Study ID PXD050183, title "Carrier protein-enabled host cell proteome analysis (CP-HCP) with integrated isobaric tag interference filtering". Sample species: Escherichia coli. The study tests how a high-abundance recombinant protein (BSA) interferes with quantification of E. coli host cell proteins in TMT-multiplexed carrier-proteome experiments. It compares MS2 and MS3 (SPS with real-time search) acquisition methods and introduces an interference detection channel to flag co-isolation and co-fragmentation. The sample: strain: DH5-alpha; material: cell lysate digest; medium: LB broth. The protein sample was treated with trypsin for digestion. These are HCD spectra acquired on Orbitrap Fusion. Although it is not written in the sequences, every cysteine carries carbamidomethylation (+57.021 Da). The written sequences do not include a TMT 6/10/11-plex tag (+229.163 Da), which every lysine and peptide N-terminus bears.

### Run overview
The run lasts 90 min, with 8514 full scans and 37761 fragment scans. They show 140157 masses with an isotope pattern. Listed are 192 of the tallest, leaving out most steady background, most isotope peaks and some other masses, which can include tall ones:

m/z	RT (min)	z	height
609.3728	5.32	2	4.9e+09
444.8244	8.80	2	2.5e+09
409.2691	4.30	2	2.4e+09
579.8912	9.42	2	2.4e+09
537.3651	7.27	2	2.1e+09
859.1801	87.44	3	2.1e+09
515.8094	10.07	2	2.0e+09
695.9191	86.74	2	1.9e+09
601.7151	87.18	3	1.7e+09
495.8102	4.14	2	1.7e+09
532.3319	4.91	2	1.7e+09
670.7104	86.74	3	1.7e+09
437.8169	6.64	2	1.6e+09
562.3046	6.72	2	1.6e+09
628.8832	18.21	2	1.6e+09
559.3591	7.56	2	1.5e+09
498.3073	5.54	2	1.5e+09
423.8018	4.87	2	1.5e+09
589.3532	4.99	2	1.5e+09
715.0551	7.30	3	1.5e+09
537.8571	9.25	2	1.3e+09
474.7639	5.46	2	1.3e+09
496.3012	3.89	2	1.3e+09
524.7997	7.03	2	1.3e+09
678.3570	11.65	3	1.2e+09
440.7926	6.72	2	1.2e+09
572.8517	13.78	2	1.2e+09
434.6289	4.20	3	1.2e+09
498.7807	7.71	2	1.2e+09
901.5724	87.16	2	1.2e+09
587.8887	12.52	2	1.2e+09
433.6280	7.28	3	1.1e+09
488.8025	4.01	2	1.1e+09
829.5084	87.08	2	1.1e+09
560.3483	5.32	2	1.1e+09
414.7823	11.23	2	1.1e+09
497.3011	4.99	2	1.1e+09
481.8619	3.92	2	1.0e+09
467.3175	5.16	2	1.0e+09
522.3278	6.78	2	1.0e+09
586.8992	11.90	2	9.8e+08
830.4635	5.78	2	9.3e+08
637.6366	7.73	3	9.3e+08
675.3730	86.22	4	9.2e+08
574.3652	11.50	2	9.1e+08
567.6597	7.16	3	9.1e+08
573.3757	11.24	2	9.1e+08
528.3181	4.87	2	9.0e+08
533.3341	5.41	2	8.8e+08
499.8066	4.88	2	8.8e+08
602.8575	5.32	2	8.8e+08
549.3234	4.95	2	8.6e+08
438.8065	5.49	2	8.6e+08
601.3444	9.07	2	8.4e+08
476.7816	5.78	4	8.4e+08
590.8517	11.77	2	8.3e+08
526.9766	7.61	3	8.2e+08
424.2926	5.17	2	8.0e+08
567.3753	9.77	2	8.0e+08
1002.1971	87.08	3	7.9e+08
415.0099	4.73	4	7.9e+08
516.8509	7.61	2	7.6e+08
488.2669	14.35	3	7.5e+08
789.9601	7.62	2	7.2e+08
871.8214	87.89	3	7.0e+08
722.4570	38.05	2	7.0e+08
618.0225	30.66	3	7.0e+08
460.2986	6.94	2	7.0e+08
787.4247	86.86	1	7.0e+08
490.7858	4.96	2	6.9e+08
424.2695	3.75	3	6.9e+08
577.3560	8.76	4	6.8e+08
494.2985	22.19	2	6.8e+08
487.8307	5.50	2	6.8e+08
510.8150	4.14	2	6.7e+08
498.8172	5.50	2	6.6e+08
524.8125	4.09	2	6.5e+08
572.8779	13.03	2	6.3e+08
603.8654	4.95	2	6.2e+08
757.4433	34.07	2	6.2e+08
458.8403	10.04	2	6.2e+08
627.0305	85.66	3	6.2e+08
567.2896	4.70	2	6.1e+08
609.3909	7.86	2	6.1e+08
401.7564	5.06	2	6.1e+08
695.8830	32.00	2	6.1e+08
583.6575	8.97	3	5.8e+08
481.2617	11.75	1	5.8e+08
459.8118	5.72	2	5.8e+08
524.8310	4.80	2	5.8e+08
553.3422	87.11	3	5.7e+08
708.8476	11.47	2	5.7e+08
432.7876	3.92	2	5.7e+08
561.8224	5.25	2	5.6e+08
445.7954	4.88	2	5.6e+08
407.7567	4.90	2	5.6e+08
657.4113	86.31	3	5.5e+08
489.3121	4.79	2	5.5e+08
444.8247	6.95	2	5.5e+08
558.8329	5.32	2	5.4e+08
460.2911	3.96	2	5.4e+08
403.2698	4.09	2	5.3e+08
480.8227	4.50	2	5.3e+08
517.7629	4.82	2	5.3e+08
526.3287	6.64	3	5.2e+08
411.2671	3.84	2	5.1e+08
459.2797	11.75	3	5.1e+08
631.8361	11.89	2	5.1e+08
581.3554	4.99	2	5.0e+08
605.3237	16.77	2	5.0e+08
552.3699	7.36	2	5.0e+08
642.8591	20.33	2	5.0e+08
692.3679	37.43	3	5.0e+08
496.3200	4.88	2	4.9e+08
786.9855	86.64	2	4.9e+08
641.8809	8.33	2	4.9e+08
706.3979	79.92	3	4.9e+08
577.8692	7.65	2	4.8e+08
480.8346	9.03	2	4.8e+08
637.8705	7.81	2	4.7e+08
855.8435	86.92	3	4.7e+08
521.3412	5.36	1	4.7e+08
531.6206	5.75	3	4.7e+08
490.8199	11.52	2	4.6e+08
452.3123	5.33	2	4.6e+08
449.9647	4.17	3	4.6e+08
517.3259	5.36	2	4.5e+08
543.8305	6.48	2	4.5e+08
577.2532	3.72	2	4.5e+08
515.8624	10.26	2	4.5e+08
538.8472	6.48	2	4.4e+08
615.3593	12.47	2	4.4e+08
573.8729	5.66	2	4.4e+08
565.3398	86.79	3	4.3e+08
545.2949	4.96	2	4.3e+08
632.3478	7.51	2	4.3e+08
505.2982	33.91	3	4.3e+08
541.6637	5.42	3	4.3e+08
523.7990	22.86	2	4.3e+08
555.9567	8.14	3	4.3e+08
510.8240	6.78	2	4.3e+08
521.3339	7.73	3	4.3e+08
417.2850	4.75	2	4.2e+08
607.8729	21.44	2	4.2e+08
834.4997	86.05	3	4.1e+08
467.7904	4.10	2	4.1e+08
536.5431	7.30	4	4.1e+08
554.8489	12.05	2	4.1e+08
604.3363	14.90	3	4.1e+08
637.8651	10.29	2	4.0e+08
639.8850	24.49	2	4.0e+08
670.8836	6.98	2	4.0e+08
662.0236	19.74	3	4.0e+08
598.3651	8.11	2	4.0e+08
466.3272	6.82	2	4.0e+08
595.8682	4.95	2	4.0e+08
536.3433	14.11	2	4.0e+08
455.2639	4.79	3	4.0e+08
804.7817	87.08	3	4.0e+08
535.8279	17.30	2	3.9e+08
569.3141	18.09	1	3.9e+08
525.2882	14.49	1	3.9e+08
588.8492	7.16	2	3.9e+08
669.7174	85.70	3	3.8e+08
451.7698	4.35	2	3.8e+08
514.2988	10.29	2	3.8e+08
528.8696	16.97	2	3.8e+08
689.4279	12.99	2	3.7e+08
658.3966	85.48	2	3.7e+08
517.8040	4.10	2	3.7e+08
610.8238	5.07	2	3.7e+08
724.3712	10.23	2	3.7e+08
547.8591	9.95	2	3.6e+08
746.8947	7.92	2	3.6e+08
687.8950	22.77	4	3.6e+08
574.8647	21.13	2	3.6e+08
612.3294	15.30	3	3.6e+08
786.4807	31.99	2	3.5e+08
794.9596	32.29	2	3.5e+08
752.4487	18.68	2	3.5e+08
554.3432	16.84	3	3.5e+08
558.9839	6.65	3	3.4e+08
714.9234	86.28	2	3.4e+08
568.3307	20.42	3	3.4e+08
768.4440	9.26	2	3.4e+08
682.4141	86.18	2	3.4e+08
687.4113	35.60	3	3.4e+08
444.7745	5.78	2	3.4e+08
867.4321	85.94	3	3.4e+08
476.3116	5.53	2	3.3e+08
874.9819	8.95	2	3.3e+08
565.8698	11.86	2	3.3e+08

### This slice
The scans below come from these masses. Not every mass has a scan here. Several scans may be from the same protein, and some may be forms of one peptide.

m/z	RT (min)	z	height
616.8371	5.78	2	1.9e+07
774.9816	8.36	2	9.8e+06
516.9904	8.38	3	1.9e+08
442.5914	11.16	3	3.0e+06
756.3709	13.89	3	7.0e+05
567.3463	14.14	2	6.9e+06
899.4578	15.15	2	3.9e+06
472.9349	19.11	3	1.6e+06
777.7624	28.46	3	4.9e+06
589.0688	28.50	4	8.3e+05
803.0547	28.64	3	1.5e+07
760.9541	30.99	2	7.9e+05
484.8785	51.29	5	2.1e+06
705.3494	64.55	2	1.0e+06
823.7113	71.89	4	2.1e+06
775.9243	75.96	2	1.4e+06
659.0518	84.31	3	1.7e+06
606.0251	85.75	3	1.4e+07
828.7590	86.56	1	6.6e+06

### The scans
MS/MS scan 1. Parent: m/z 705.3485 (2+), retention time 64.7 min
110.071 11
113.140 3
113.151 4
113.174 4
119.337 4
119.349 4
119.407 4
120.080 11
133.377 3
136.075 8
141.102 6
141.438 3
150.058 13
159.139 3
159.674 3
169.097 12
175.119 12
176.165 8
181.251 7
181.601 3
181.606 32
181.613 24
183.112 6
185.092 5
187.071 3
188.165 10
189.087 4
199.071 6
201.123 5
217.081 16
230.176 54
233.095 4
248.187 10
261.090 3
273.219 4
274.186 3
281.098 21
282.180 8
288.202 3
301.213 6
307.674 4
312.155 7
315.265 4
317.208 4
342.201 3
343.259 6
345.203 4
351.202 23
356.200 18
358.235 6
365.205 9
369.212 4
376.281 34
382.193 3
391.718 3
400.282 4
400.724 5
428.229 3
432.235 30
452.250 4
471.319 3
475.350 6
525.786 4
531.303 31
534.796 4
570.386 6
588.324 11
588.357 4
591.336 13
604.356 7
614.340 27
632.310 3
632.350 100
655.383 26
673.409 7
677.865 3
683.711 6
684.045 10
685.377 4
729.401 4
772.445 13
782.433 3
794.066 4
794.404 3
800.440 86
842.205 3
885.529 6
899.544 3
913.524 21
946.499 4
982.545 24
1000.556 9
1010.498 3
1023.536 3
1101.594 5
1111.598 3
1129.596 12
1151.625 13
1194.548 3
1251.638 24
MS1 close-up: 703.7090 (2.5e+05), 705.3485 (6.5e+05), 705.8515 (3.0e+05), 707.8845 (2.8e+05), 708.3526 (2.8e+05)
Marked peaks:
| m/z | ion |
|---|---|
| 150.058 | y1 |
| 281.098 | y2 |
| 317.208 | b1 |
| 432.235 | b2 |
| 531.303 | b3 |
| 632.350 | b4 |
| 729.401 | b5 |
| 800.440 | b6 |
| 913.524 | b7 |
| 1000.556 | b8 |
| 1129.596 | b9 |
| 614.340 | b4-H2O |
| 782.433 | b6-H2O |
| 982.545 | b8-H2O |
| 1111.598 | b9-H2O |
| 604.356 | a4 |
| 772.445 | a6 |
| 885.529 | a7 |
| 282.180 | int PAL |
Rank 1: SDVTPALSEMM (99%)

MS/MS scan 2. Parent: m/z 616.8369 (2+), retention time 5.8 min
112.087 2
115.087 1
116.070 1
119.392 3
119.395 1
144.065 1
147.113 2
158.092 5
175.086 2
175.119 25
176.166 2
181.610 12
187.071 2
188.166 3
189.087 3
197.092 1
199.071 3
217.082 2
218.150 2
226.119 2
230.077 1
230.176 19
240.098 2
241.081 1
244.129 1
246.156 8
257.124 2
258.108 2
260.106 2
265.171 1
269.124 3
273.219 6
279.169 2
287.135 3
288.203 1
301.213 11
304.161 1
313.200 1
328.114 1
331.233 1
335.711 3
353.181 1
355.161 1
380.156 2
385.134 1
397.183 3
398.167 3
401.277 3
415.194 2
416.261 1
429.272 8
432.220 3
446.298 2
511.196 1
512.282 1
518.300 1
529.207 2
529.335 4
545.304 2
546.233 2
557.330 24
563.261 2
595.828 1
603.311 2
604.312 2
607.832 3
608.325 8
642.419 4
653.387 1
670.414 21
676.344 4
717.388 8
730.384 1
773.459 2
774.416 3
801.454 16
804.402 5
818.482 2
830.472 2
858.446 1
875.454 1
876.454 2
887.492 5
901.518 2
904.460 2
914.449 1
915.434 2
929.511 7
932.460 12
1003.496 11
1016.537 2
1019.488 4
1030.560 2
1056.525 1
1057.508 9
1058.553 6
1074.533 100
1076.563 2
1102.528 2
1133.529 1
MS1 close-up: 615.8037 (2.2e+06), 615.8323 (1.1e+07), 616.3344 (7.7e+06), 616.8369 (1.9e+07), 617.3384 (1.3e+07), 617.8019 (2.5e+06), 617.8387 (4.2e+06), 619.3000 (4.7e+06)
Marked peaks:
| m/z | ion |
|---|---|
| 175.119 | y1 |
| 304.161 | y2 |
| 432.220 | y3 |
| 563.261 | y4 |
| 676.344 | y5 |
| 804.402 | y6 |
| 932.460 | y7 |
| 429.272 | b2 |
| 557.330 | b3 |
| 670.414 | b4 |
| 801.454 | b5 |
| 929.511 | b6 |
| 1058.553 | b7 |
| 158.092 | y1-NH3 |
| 287.135 | y2-NH3 |
| 415.194 | y3-NH3 |
| 546.233 | y4-NH3 |
| 914.449 | y7-H2O |
| 915.434 | y7-NH3 |
| 653.387 | b4-NH3 |
| 401.277 | a2 |
| 529.335 | a3 |
| 773.459 | a5 |
| 901.518 | a6 |
| 1030.560 | a7 |
| 607.832 | p-H2O(2+) |
| 608.325 | p-NH3(2+) |
| 112.087 | imm. R-NH3 |
Rank 1: AQQLMQER (99%)

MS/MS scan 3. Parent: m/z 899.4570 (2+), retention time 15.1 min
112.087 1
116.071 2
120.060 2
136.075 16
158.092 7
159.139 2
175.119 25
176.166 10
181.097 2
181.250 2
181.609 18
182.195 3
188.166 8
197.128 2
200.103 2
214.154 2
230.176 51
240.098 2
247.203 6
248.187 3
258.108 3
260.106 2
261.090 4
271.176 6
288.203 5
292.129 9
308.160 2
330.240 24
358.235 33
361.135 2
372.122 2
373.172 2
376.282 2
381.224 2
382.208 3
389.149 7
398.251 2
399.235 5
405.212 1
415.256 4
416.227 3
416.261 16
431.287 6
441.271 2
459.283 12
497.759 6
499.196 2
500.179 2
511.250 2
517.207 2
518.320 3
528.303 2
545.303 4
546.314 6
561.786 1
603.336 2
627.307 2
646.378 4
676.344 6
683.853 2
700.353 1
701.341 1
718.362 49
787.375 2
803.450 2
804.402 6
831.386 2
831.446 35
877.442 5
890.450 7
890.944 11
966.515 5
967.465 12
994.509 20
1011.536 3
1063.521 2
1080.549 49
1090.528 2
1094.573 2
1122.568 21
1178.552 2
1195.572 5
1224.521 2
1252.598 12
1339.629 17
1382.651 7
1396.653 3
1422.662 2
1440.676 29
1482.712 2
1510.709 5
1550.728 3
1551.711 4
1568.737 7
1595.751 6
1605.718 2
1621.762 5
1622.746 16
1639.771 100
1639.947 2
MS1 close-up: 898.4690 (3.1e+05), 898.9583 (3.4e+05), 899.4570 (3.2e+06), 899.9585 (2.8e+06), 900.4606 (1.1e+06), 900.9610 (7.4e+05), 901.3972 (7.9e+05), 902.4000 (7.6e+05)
Marked peaks:
| m/z | ion |
|---|---|
| 175.119 | y1 |
| 288.203 | y2 |
| 416.261 | y3 |
| 545.303 | y4 |
| 676.344 | y5 |
| 804.402 | y6 |
| 967.465 | y7 |
| 1080.549 | y8 |
| 1195.572 | y9 |
| 1252.598 | y10 |
| 1339.629 | y11 |
| 1440.676 | y12 |
| 358.235 | b1 |
| 459.283 | b2 |
| 546.314 | b3 |
| 603.336 | b4 |
| 718.362 | b5 |
| 831.446 | b6 |
| 994.509 | b7 |
| 1122.568 | b8 |
| 1382.651 | b10 |
| 1510.709 | b11 |
| 158.092 | y1-NH3 |
| 271.176 | y2-NH3 |
| 398.251 | y3-H2O |
| 399.235 | y3-NH3 |
| 787.375 | y6-NH3 |
| 1063.521 | y8-NH3 |
| 1178.552 | y9-NH3 |
| 1422.662 | y12-H2O |
| 441.271 | b2-H2O |
| 528.303 | b3-H2O |
| 700.353 | b5-H2O |
| 701.341 | b5-NH3 |
| 330.240 | a1 |
| 431.287 | a2 |
| 518.320 | a3 |
| 803.450 | a6 |
| 966.515 | a7 |
| 1094.573 | a8 |
| 1482.712 | a11 |
| 890.450 | p-H2O(2+) |
| 890.944 | p-NH3(2+) |
| 240.098 | int EQ-H2O |
| 258.108 | int EQ |
| 260.106 | int QM |
| 261.090 | int ME |
| 292.129 | int YQ |
| 361.135 | int TSGD |
| 373.172 | int SGDL |
| 389.149 | int QME |
| 405.212 | int LYQ |
| 517.207 | int QMEQ |
| 112.087 | imm. R-NH3 |
| 136.075 | imm. Y |
Rank 1: QTSGDLYQMEQIR (99%)

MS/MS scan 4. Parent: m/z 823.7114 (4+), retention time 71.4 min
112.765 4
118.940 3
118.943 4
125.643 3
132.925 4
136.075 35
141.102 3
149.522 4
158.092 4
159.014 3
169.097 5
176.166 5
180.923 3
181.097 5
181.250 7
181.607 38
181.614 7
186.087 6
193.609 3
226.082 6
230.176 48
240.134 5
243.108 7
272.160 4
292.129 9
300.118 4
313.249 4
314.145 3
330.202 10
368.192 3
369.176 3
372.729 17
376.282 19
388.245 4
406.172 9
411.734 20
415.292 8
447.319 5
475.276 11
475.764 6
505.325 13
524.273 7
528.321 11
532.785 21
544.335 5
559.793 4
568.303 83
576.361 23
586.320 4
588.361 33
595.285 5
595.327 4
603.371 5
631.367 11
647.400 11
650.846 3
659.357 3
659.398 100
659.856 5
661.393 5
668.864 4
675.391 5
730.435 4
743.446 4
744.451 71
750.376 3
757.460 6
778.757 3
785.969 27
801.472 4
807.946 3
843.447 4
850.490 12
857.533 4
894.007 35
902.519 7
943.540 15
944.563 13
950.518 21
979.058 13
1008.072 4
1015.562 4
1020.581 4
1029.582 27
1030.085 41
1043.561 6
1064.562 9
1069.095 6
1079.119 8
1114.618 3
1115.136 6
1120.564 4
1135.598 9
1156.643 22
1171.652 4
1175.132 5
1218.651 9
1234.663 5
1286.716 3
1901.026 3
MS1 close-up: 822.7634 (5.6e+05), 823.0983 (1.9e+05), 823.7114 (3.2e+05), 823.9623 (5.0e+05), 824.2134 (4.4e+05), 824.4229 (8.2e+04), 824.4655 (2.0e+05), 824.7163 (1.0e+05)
Marked peaks:
| m/z | ion |
|---|---|
| 376.282 | y1 |
| 505.325 | y2 |
| 576.361 | y3 |
| 647.400 | y4 |
| 744.451 | y5 |
| 372.729 | y5(2+) |
| 857.533 | y6 |
| 944.563 | y7 |
| 1156.643 | y9 |
| 757.460 | y10(2+) |
| 785.969 | y11(2+) |
| 850.490 | y12(2+) |
| 894.007 | y13(2+) |
| 943.540 | y14(2+) |
| 979.058 | y15(2+) |
| 1029.582 | y16(2+) |
| 1079.119 | y17(2+) |
| 1171.652 | y19(2+) |
| 388.245 | b2 |
| 475.276 | b3 |
| 588.361 | b4 |
| 659.398 | b5 |
| 950.518 | b7 |
| 1064.562 | b8 |
| 1135.598 | b9 |
| 1234.663 | b10 |
| 1020.581 | y16-H2O(2+) |
| 141.102 | int PA-CO |
| 158.092 | int NA-CO |
| 169.097 | int PA |
| 186.087 | int NA |
| 240.134 | int PAA |
| 243.108 | int QN |
| 272.160 | int ASL |
| 292.129 | int YQ |
| 300.118 | int PDS |
| 314.145 | int QNA |
| 369.176 | int PAAE |
| 406.172 | int YQN |
| 415.292 | int GK |
| 544.335 | int EGK |
| 631.367 | int SEGK |
| 136.075 | imm. Y |
| 1030.085 | y16(2+) 13C |
Rank 1: SASLAYQNAVTAVSEGKPDSIPAAEK (99%)

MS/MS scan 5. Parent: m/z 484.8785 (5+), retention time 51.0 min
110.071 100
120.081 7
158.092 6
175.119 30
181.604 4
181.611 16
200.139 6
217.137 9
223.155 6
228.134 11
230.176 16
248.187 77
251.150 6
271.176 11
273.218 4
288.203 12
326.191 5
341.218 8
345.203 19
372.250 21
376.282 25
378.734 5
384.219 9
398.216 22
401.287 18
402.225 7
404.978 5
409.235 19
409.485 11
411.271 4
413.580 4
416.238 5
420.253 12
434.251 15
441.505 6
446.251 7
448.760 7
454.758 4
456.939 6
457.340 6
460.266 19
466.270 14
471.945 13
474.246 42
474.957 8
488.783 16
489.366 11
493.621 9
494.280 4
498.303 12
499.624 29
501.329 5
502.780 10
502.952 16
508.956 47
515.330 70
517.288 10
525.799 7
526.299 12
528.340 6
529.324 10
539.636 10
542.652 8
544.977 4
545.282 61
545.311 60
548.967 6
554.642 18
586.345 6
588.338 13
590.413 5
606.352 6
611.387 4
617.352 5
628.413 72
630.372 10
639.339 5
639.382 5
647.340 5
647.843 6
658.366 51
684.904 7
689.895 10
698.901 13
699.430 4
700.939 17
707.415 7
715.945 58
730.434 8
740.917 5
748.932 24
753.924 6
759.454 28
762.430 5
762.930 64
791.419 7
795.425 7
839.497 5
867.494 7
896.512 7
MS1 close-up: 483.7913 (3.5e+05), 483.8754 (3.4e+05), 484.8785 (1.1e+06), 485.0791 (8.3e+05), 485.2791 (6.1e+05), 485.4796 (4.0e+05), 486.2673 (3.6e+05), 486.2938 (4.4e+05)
Marked peaks: nothing assigned
Rank 1: none found

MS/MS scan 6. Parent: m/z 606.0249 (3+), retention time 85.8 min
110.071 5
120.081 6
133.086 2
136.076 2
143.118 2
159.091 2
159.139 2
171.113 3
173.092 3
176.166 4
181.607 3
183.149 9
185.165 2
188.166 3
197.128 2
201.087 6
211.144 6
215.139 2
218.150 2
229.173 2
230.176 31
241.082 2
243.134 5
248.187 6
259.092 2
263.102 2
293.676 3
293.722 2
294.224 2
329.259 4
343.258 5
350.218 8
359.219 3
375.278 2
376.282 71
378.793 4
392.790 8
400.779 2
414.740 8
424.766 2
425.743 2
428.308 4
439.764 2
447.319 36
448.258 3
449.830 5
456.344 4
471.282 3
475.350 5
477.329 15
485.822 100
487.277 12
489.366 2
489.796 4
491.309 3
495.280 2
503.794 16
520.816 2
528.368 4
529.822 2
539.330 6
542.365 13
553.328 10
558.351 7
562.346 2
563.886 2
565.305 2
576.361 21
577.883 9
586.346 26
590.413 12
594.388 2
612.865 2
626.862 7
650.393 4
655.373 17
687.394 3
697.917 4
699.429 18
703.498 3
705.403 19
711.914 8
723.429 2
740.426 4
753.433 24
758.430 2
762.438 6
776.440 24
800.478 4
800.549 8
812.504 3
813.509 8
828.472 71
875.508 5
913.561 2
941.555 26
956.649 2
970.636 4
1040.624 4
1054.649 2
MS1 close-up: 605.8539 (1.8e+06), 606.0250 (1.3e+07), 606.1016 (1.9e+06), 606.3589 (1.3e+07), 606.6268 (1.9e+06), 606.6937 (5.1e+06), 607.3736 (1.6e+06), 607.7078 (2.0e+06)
Marked peaks:
| m/z | ion |
|---|---|
| 376.282 | y1 |
| 447.319 | y2 |
| 576.361 | y3 |
| 705.403 | y4 |
| 776.440 | y5 |
| 875.508 | y6 |
| 359.219 | b1 |
| 487.277 | b2 |
| 586.346 | b3 |
| 699.429 | b4 |
| 828.472 | b5 |
| 941.555 | b6 |
| 1040.624 | b7 |
| 687.394 | y4-H2O |
| 758.430 | y5-H2O |
| 558.351 | a3 |
| 800.478 | a5 |
| 913.561 | a6 |
| 143.118 | int VA-CO |
| 171.113 | int VA |
| 173.092 | int AE-CO |
| 201.087 | int AE |
| 215.139 | int LE-CO |
| 241.082 | int EE-H2O |
| 243.134 | int LE |
| 259.092 | int EE |
Rank 1: EQVLEIVAEEAK (99%)

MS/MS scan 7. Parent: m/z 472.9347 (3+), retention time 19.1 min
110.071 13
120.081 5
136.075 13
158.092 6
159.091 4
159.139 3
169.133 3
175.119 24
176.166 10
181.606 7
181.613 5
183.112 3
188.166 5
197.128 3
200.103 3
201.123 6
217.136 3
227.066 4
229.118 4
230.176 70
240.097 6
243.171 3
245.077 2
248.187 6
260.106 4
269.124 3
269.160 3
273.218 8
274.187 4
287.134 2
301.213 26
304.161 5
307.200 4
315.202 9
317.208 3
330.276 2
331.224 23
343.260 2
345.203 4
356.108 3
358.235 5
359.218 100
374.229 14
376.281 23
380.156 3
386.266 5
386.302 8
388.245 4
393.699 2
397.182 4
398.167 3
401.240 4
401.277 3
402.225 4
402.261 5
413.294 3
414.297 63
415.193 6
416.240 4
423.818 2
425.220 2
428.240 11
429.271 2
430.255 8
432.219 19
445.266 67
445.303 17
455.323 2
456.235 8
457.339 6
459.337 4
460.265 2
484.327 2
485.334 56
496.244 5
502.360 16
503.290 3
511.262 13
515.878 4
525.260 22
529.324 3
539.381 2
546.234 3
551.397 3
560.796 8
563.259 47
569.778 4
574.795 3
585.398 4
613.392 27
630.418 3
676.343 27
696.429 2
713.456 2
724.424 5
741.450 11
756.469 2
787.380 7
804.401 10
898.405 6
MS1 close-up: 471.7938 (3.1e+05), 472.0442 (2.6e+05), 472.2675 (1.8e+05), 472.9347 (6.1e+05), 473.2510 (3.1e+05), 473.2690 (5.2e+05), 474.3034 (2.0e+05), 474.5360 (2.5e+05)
Relative to scan 2, the neutral mass is about 184.12 Da heavier. The peaks in common include that scan's y1, y2, y3, y4, y5 and y6. Shifted by that mass: scan 2's b2 to 613.392 (b4 here), b3 to 741.450 (b5 here).
Marked peaks:
| m/z | ion |
|---|---|
| 175.119 | y1 |
| 304.161 | y2 |
| 432.219 | y3 |
| 563.259 | y4 |
| 676.343 | y5 |
| 804.401 | y6 |
| 613.392 | b4 |
| 741.450 | b5 |
| 158.092 | y1-NH3 |
| 287.134 | y2-NH3 |
| 415.193 | y3-NH3 |
| 546.234 | y4-NH3 |
| 787.380 | y6-NH3 |
| 393.699 | y6-H2O(2+) |
| 724.424 | b5-NH3 |
Rank 1: ALAQQLMQER (99%)

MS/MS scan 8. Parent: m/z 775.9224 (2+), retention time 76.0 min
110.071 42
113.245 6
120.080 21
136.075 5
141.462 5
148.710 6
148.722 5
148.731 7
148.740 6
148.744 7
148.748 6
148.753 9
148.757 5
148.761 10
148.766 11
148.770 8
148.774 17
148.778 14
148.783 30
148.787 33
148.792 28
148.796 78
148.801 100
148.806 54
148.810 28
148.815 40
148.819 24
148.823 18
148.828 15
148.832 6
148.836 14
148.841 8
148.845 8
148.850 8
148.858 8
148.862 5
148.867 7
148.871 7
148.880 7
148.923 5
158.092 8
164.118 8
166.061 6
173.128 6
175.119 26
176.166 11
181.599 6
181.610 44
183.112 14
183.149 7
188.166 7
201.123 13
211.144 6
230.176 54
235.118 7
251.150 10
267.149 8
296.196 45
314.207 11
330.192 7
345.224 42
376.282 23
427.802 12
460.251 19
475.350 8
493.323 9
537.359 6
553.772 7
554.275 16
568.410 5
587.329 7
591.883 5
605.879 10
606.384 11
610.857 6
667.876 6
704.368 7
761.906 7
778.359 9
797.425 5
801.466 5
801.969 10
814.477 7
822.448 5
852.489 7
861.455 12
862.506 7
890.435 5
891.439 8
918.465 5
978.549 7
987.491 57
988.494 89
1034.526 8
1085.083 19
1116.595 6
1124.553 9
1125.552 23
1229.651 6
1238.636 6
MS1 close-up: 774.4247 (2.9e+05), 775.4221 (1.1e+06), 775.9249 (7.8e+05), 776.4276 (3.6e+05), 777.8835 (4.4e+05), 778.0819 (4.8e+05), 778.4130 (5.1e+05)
Marked peaks: nothing assigned
Rank 1: not identified

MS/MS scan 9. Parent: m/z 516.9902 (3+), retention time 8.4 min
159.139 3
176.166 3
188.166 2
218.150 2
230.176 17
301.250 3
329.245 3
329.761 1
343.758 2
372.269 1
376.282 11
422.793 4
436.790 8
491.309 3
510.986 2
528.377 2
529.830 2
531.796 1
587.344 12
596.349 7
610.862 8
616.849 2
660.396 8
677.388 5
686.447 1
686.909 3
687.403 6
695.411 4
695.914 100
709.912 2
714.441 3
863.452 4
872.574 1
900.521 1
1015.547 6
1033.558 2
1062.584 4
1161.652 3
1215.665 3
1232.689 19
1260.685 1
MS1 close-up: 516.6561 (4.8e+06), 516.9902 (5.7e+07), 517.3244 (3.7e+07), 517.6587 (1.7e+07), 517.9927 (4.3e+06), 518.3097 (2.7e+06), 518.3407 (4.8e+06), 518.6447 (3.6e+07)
Marked peaks:
| m/z | ion |
|---|---|
| 376.282 | y1 |
| 491.309 | y2 |
| 677.388 | y3 |
| 863.452 | y5 |
| 610.862 | y6(2+) |
| 329.245 | b1 |
| 343.758 | b2(2+) |
| 372.269 | b3(2+) |
| 872.574 | b4 |
| 436.790 | b4(2+) |
| 529.830 | b5(2+) |
| 587.344 | b6(2+) |
| 301.250 | a1 |
| 510.986 | p-H2O(3+) |
Rank 1: VKGEWDK (99%)

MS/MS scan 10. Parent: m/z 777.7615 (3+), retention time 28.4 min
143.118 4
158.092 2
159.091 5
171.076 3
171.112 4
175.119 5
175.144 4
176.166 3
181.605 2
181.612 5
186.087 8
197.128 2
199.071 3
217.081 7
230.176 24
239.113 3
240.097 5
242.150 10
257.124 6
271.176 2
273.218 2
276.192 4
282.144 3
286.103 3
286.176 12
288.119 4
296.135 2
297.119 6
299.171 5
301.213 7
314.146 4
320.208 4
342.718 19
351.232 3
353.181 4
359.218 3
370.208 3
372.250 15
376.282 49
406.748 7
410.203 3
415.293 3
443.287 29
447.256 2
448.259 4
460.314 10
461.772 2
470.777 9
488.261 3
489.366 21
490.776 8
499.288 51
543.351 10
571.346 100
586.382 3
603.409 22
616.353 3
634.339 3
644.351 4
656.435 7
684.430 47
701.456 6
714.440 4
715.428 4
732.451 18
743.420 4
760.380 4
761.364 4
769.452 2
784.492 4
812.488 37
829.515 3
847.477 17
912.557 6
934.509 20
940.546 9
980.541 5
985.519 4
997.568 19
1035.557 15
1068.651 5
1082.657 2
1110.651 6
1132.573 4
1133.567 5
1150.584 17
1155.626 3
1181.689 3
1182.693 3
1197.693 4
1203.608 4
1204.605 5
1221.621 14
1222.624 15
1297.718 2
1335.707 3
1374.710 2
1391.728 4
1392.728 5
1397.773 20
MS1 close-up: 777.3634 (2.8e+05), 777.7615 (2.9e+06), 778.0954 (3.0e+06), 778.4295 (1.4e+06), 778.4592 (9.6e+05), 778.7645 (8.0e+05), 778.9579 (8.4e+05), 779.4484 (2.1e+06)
Marked peaks:
| m/z | ion |
|---|---|
| 376.282 | y1 |
| 489.366 | y2 |
| 603.409 | y3 |
| 732.451 | y4 |
| 847.477 | y5 |
| 934.509 | y6 |
| 1035.557 | y7 |
| 1150.584 | y8 |
| 1221.621 | y9 |
| 1391.728 | y11 |
| 301.213 | b1 |
| 372.250 | b2 |
| 443.287 | b3 |
| 571.346 | b4 |
| 684.430 | b5 |
| 812.488 | b6 |
| 940.546 | b7 |
| 997.568 | b8 |
| 1110.651 | b9 |
| 1181.689 | b10 |
| 1397.773 | b12 |
| 586.382 | y3-NH3 |
| 714.440 | y4-H2O |
| 715.428 | y4-NH3 |
| 1132.573 | y8-H2O |
| 1133.567 | y8-NH3 |
| 1203.608 | y9-H2O |
| 1204.605 | y9-NH3 |
| 1374.710 | y11-NH3 |
| 980.541 | b8-NH3 |
| 273.218 | a1 |
| 415.293 | a3 |
| 543.351 | a4 |
| 656.435 | a5 |
| 784.492 | a6 |
| 912.557 | a7 |
| 1082.657 | a9 |
| 143.118 | int GL-CO |
| 158.092 | int QG-CO |
| 171.112 | int GL |
| 186.087 | int QG |
| 199.071 | int DT-H2O |
| 217.081 | int DT |
| 242.150 | int QL |
| 257.124 | int QQ |
| 288.119 | int ADT |
| 299.171 | int QGL |
| 314.146 | int QQG |
| 370.208 | int QLQ |
| 1182.693 | b10 13C |
| 1222.624 | y9 13C |
| 1392.728 | y11 13C |
Rank 1: AAAQLQQGLADTSDENLK (99%)

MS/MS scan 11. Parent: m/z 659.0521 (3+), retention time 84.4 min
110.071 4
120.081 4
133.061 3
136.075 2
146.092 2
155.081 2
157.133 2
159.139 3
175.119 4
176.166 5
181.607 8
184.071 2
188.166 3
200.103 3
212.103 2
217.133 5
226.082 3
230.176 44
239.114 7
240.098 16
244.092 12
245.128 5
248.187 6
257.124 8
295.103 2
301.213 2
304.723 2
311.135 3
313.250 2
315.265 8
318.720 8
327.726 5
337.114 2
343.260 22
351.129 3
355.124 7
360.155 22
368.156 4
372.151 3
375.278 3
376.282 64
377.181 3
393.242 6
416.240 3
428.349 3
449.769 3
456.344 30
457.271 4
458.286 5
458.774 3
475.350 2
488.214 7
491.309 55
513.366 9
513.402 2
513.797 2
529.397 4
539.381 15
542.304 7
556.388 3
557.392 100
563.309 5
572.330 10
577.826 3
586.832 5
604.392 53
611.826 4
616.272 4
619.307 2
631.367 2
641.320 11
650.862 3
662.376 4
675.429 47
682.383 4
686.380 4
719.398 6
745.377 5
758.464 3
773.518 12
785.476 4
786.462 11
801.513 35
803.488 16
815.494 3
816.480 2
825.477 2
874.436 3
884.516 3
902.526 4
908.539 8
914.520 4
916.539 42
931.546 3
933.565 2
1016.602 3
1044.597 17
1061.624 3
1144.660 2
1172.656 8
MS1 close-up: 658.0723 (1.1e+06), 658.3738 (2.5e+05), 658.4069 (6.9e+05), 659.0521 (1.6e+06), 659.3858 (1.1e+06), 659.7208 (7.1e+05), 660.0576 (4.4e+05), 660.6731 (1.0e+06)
Marked peaks:
| m/z | ion |
|---|---|
| 376.282 | y1 |
| 491.309 | y2 |
| 604.392 | y3 |
| 675.429 | y4 |
| 803.488 | y5 |
| 931.546 | y6 |
| 343.260 | b1 |
| 456.344 | b2 |
| 557.392 | b3 |
| 801.513 | b5 |
| 916.539 | b6 |
| 1044.597 | b7 |
| 1172.656 | b8 |
| 785.476 | y5-H2O |
| 786.462 | y5-NH3 |
| 393.242 | y5-H2O(2+) |
| 914.520 | y6-NH3 |
| 457.271 | y6-H2O(2+) |
| 539.381 | b3-H2O |
| 315.265 | a1 |
| 428.349 | a2 |
| 529.397 | a3 |
| 773.518 | a5 |
| 1016.602 | a7 |
| 1144.660 | a8 |
| 200.103 | int QA |
| 217.133 | int PF-CO |
| 244.092 | int DQ |
| 245.128 | int PF |
| 257.124 | int QQ |
| 120.081 | imm. F |
Rank 1: LLTPFDQQQALDK (99%)

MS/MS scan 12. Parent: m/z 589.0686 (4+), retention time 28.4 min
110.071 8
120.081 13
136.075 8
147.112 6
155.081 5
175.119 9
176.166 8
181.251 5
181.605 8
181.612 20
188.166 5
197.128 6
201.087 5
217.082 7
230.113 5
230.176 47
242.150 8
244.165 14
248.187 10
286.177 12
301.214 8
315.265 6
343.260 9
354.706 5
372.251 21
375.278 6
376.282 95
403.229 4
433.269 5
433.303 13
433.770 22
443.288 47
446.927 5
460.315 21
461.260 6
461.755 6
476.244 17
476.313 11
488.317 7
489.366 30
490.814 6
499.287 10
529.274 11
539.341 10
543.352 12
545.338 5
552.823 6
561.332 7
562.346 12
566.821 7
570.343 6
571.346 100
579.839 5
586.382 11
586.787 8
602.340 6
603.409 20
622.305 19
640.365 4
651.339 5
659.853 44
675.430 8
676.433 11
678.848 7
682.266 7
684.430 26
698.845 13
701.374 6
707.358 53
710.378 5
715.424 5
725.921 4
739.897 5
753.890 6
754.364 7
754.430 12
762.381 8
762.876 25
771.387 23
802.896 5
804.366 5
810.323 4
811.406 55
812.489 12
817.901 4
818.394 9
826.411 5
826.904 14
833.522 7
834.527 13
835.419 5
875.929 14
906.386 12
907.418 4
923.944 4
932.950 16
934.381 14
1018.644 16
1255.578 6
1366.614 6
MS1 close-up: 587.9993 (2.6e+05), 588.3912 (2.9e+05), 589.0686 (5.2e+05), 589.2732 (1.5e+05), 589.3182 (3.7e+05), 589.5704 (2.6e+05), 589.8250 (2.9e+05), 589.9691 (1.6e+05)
Marked peaks: nothing assigned
Rank 1: none found

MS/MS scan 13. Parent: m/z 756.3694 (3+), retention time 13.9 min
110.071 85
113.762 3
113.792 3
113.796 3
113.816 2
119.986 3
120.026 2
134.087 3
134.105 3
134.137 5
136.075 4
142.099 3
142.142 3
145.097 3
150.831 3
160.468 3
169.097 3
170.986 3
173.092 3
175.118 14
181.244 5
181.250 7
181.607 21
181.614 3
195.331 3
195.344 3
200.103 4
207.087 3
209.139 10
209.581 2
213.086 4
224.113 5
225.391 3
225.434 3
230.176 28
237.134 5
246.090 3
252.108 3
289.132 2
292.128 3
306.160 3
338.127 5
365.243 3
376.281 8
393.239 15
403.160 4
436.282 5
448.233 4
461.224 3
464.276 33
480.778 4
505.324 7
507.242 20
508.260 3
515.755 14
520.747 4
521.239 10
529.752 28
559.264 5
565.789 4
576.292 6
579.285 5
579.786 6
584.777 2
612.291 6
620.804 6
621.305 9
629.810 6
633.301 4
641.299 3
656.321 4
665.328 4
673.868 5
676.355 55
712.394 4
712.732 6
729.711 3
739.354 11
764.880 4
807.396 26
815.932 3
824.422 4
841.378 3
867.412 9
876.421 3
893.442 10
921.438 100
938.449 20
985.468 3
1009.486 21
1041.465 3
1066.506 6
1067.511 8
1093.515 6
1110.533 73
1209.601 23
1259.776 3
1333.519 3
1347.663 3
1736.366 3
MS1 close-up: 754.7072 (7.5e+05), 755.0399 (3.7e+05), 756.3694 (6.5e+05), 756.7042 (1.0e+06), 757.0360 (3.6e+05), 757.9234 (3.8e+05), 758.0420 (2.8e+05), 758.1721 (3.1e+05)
Marked peaks:
| m/z | ion |
|---|---|
| 175.118 | y1 |
| 306.160 | y2 |
| 448.233 | y4 |
| 576.292 | y5 |
| 739.354 | y6 |
| 867.412 | y7 |
| 938.449 | y8 |
| 1009.486 | y9 |
| 1110.533 | y10 |
| 1209.601 | y11 |
| 393.239 | b1 |
| 464.276 | b2 |
| 676.355 | b4 |
| 807.396 | b5 |
| 921.438 | b6 |
| 529.752 | b7(2+) |
| 579.285 | b8(2+) |
| 629.810 | b9(2+) |
| 665.328 | b10(2+) |
| 764.880 | b12(2+) |
| 289.132 | y2-NH3 |
| 559.264 | y5-NH3 |
| 461.224 | y8-NH3(2+) |
| 1093.515 | y10-NH3 |
| 1041.465 | b7-NH3 |
| 520.747 | b7-H2O(2+) |
| 521.239 | b7-NH3(2+) |
| 620.804 | b9-H2O(2+) |
| 621.305 | b9-NH3(2+) |
| 656.321 | b10-H2O(2+) |
| 365.243 | a1 |
| 436.282 | a2 |
| 893.442 | a6 |
| 145.097 | int TA-CO |
| 169.097 | int AP |
| 173.092 | int TA |
| 200.103 | int AQ |
| 209.139 | int HV-CO |
| 213.086 | int PD |
| 224.113 | int NH-CO |
| 237.134 | int HV |
| 246.090 | int MN |
| 252.108 | int NH |
| 292.128 | int QY |
| 110.071 | imm. H |
| 136.075 | imm. Y |
| 579.786 | b8(2+) 13C |
Rank 1: YAPDMNHVTAAQYQAAMR (99%)

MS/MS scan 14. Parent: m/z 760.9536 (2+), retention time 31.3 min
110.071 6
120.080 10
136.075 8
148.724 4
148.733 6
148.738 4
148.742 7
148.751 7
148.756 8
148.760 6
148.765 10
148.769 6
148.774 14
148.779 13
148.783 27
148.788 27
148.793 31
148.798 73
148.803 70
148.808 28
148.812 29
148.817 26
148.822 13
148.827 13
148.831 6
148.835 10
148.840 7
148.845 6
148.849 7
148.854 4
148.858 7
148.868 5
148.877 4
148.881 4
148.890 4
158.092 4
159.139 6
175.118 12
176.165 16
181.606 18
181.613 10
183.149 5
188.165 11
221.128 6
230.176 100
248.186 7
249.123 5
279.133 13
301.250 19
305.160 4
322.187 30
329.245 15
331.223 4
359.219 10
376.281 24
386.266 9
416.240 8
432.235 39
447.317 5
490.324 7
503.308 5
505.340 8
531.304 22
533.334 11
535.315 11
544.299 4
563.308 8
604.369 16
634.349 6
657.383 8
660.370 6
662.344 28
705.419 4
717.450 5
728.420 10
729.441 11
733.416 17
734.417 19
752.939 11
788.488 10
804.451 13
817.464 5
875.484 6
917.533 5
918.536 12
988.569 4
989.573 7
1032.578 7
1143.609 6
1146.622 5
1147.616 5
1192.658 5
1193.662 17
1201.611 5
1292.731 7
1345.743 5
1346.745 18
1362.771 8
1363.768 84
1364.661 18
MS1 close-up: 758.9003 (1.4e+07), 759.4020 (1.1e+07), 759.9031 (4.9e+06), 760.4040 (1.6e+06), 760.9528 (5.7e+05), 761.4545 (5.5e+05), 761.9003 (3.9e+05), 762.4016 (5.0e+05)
Marked peaks:
| m/z | ion |
|---|---|
| 376.281 | y1 |
| 490.324 | y2 |
| 717.450 | y4 |
| 788.488 | y5 |
| 988.569 | y7 |
| 1192.658 | y9 |
| 329.245 | b1 |
| 386.266 | b2 |
| 533.334 | b3 |
| 604.369 | b4 |
| 733.416 | b5 |
| 804.451 | b6 |
| 917.533 | b7 |
| 301.250 | a1 |
| 505.340 | a3 |
| 705.419 | a5 |
| 120.080 | imm. F |
Rank 1: VGFAEALNNK (90%)

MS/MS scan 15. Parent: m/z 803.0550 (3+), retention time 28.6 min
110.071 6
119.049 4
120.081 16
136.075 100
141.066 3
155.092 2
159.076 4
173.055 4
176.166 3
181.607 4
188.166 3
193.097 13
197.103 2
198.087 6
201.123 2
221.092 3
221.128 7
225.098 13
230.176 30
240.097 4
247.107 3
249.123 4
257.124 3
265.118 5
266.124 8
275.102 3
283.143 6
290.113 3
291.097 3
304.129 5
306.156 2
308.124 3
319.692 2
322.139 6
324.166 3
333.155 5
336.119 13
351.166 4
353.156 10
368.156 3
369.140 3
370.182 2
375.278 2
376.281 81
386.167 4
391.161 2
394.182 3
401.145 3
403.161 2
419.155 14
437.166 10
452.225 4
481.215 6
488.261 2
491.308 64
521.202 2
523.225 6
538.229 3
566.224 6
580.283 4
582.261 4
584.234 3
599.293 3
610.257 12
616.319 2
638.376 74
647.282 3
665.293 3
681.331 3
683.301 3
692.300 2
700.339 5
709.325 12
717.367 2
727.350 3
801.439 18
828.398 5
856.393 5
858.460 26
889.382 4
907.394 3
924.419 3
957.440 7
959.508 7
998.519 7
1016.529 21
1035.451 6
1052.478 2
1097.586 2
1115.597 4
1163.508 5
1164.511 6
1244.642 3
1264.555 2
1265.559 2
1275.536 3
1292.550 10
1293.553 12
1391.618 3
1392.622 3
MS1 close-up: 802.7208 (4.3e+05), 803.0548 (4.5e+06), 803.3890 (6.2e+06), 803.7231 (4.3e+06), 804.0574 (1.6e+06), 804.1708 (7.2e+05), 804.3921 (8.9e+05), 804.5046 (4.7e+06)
Marked peaks: nothing assigned
Rank 1: no confident match

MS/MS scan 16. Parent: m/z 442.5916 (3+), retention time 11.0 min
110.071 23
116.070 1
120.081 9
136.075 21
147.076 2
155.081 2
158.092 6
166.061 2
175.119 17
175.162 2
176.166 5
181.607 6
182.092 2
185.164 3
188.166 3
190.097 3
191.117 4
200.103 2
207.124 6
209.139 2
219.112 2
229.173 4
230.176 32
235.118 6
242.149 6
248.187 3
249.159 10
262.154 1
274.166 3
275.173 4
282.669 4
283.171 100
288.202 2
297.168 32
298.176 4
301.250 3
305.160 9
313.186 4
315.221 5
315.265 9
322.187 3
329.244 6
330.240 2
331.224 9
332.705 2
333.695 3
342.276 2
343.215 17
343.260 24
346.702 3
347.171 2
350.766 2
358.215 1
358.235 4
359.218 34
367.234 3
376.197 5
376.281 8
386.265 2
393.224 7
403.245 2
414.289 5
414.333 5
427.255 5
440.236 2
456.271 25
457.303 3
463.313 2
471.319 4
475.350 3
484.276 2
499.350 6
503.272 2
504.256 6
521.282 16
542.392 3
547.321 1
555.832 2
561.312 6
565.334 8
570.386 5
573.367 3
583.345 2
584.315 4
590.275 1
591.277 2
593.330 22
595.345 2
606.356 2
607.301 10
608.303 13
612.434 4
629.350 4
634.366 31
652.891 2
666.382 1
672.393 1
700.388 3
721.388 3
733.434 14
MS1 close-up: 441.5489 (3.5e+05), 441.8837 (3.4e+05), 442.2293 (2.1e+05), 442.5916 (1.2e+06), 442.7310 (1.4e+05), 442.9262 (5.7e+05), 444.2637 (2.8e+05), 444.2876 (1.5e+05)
Marked peaks:
| m/z | ion |
|---|---|
| 175.119 | y1 |
| 322.187 | y2 |
| 393.224 | y3 |
| 521.282 | y4 |
| 634.366 | y5 |
| 733.434 | y6 |
| 484.276 | y8(2+) |
| 297.168 | b3(2+) |
| 346.702 | b4(2+) |
| 403.245 | b5(2+) |
| 158.092 | y1-NH3 |
| 305.160 | y2-NH3 |
| 376.197 | y3-NH3 |
| 503.272 | y4-H2O |
| 504.256 | y4-NH3 |
| 565.334 | a3 |
| 313.186 | int LQA |
| 347.171 | int QAF |
| 110.071 | imm. H |
| 120.081 | imm. F |
Rank 1: EPHVLQAFR (99%)

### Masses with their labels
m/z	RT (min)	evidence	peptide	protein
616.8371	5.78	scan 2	AQQLMQER	nanA
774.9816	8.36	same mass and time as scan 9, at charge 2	VKGEWDK	hdeA
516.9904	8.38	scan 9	VKGEWDK	hdeA
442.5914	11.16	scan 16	EPHVLQAFR	appC
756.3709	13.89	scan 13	YAPDMNHVTAAQYQAAMR	appC
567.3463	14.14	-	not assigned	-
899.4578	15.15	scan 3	QTSGDLYQMEQIR	nanA
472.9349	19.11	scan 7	ALAQQLMQER	nanA
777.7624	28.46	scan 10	AAAQLQQGLADTSDENLK	yfgM
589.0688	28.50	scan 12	not assigned	-
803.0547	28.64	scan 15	not assigned	-
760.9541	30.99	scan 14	VGFAEALNNK	hdeA
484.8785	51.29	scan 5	not assigned	-
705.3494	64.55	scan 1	SDVTPALSEMM	yfgM
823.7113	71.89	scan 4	SASLAYQNAVTAVSEGKPDSIPAAEK	yfgM
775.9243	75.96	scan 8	not assigned	-
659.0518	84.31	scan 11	LLTPFDQQQALDK	nanA
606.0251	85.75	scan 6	EQVLEIVAEEAK	nanA
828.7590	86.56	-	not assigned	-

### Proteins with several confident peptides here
- Scans 1, 4 and 10: 3 peptides of Ancillary SecYEG translocon subunit (yfgM, P76576). These scans cover residues 52-77, 107-124 and 187-197 of its 206 residues.
- Scans 2, 3, 6, 7 and 11: 5 peptides of N-acetylneuraminate lyase (nanA, P0A6L5). These scans cover residues 12-24, 60-71, 166-178 and 287-296 of its 297 residues.
- Scans 9 and 14: 2 peptides of Acid stress chaperone HdeA (hdeA, P0AET0). These scans cover residues 54-63 and 99-105 of its 110 residues.
- Scans 13 and 16: 2 peptides of Cytochrome bd-II ubiquinol oxidase subunit 1 (appC, P26459). These scans cover residues 337-345 and 360-377 of its 514 residues.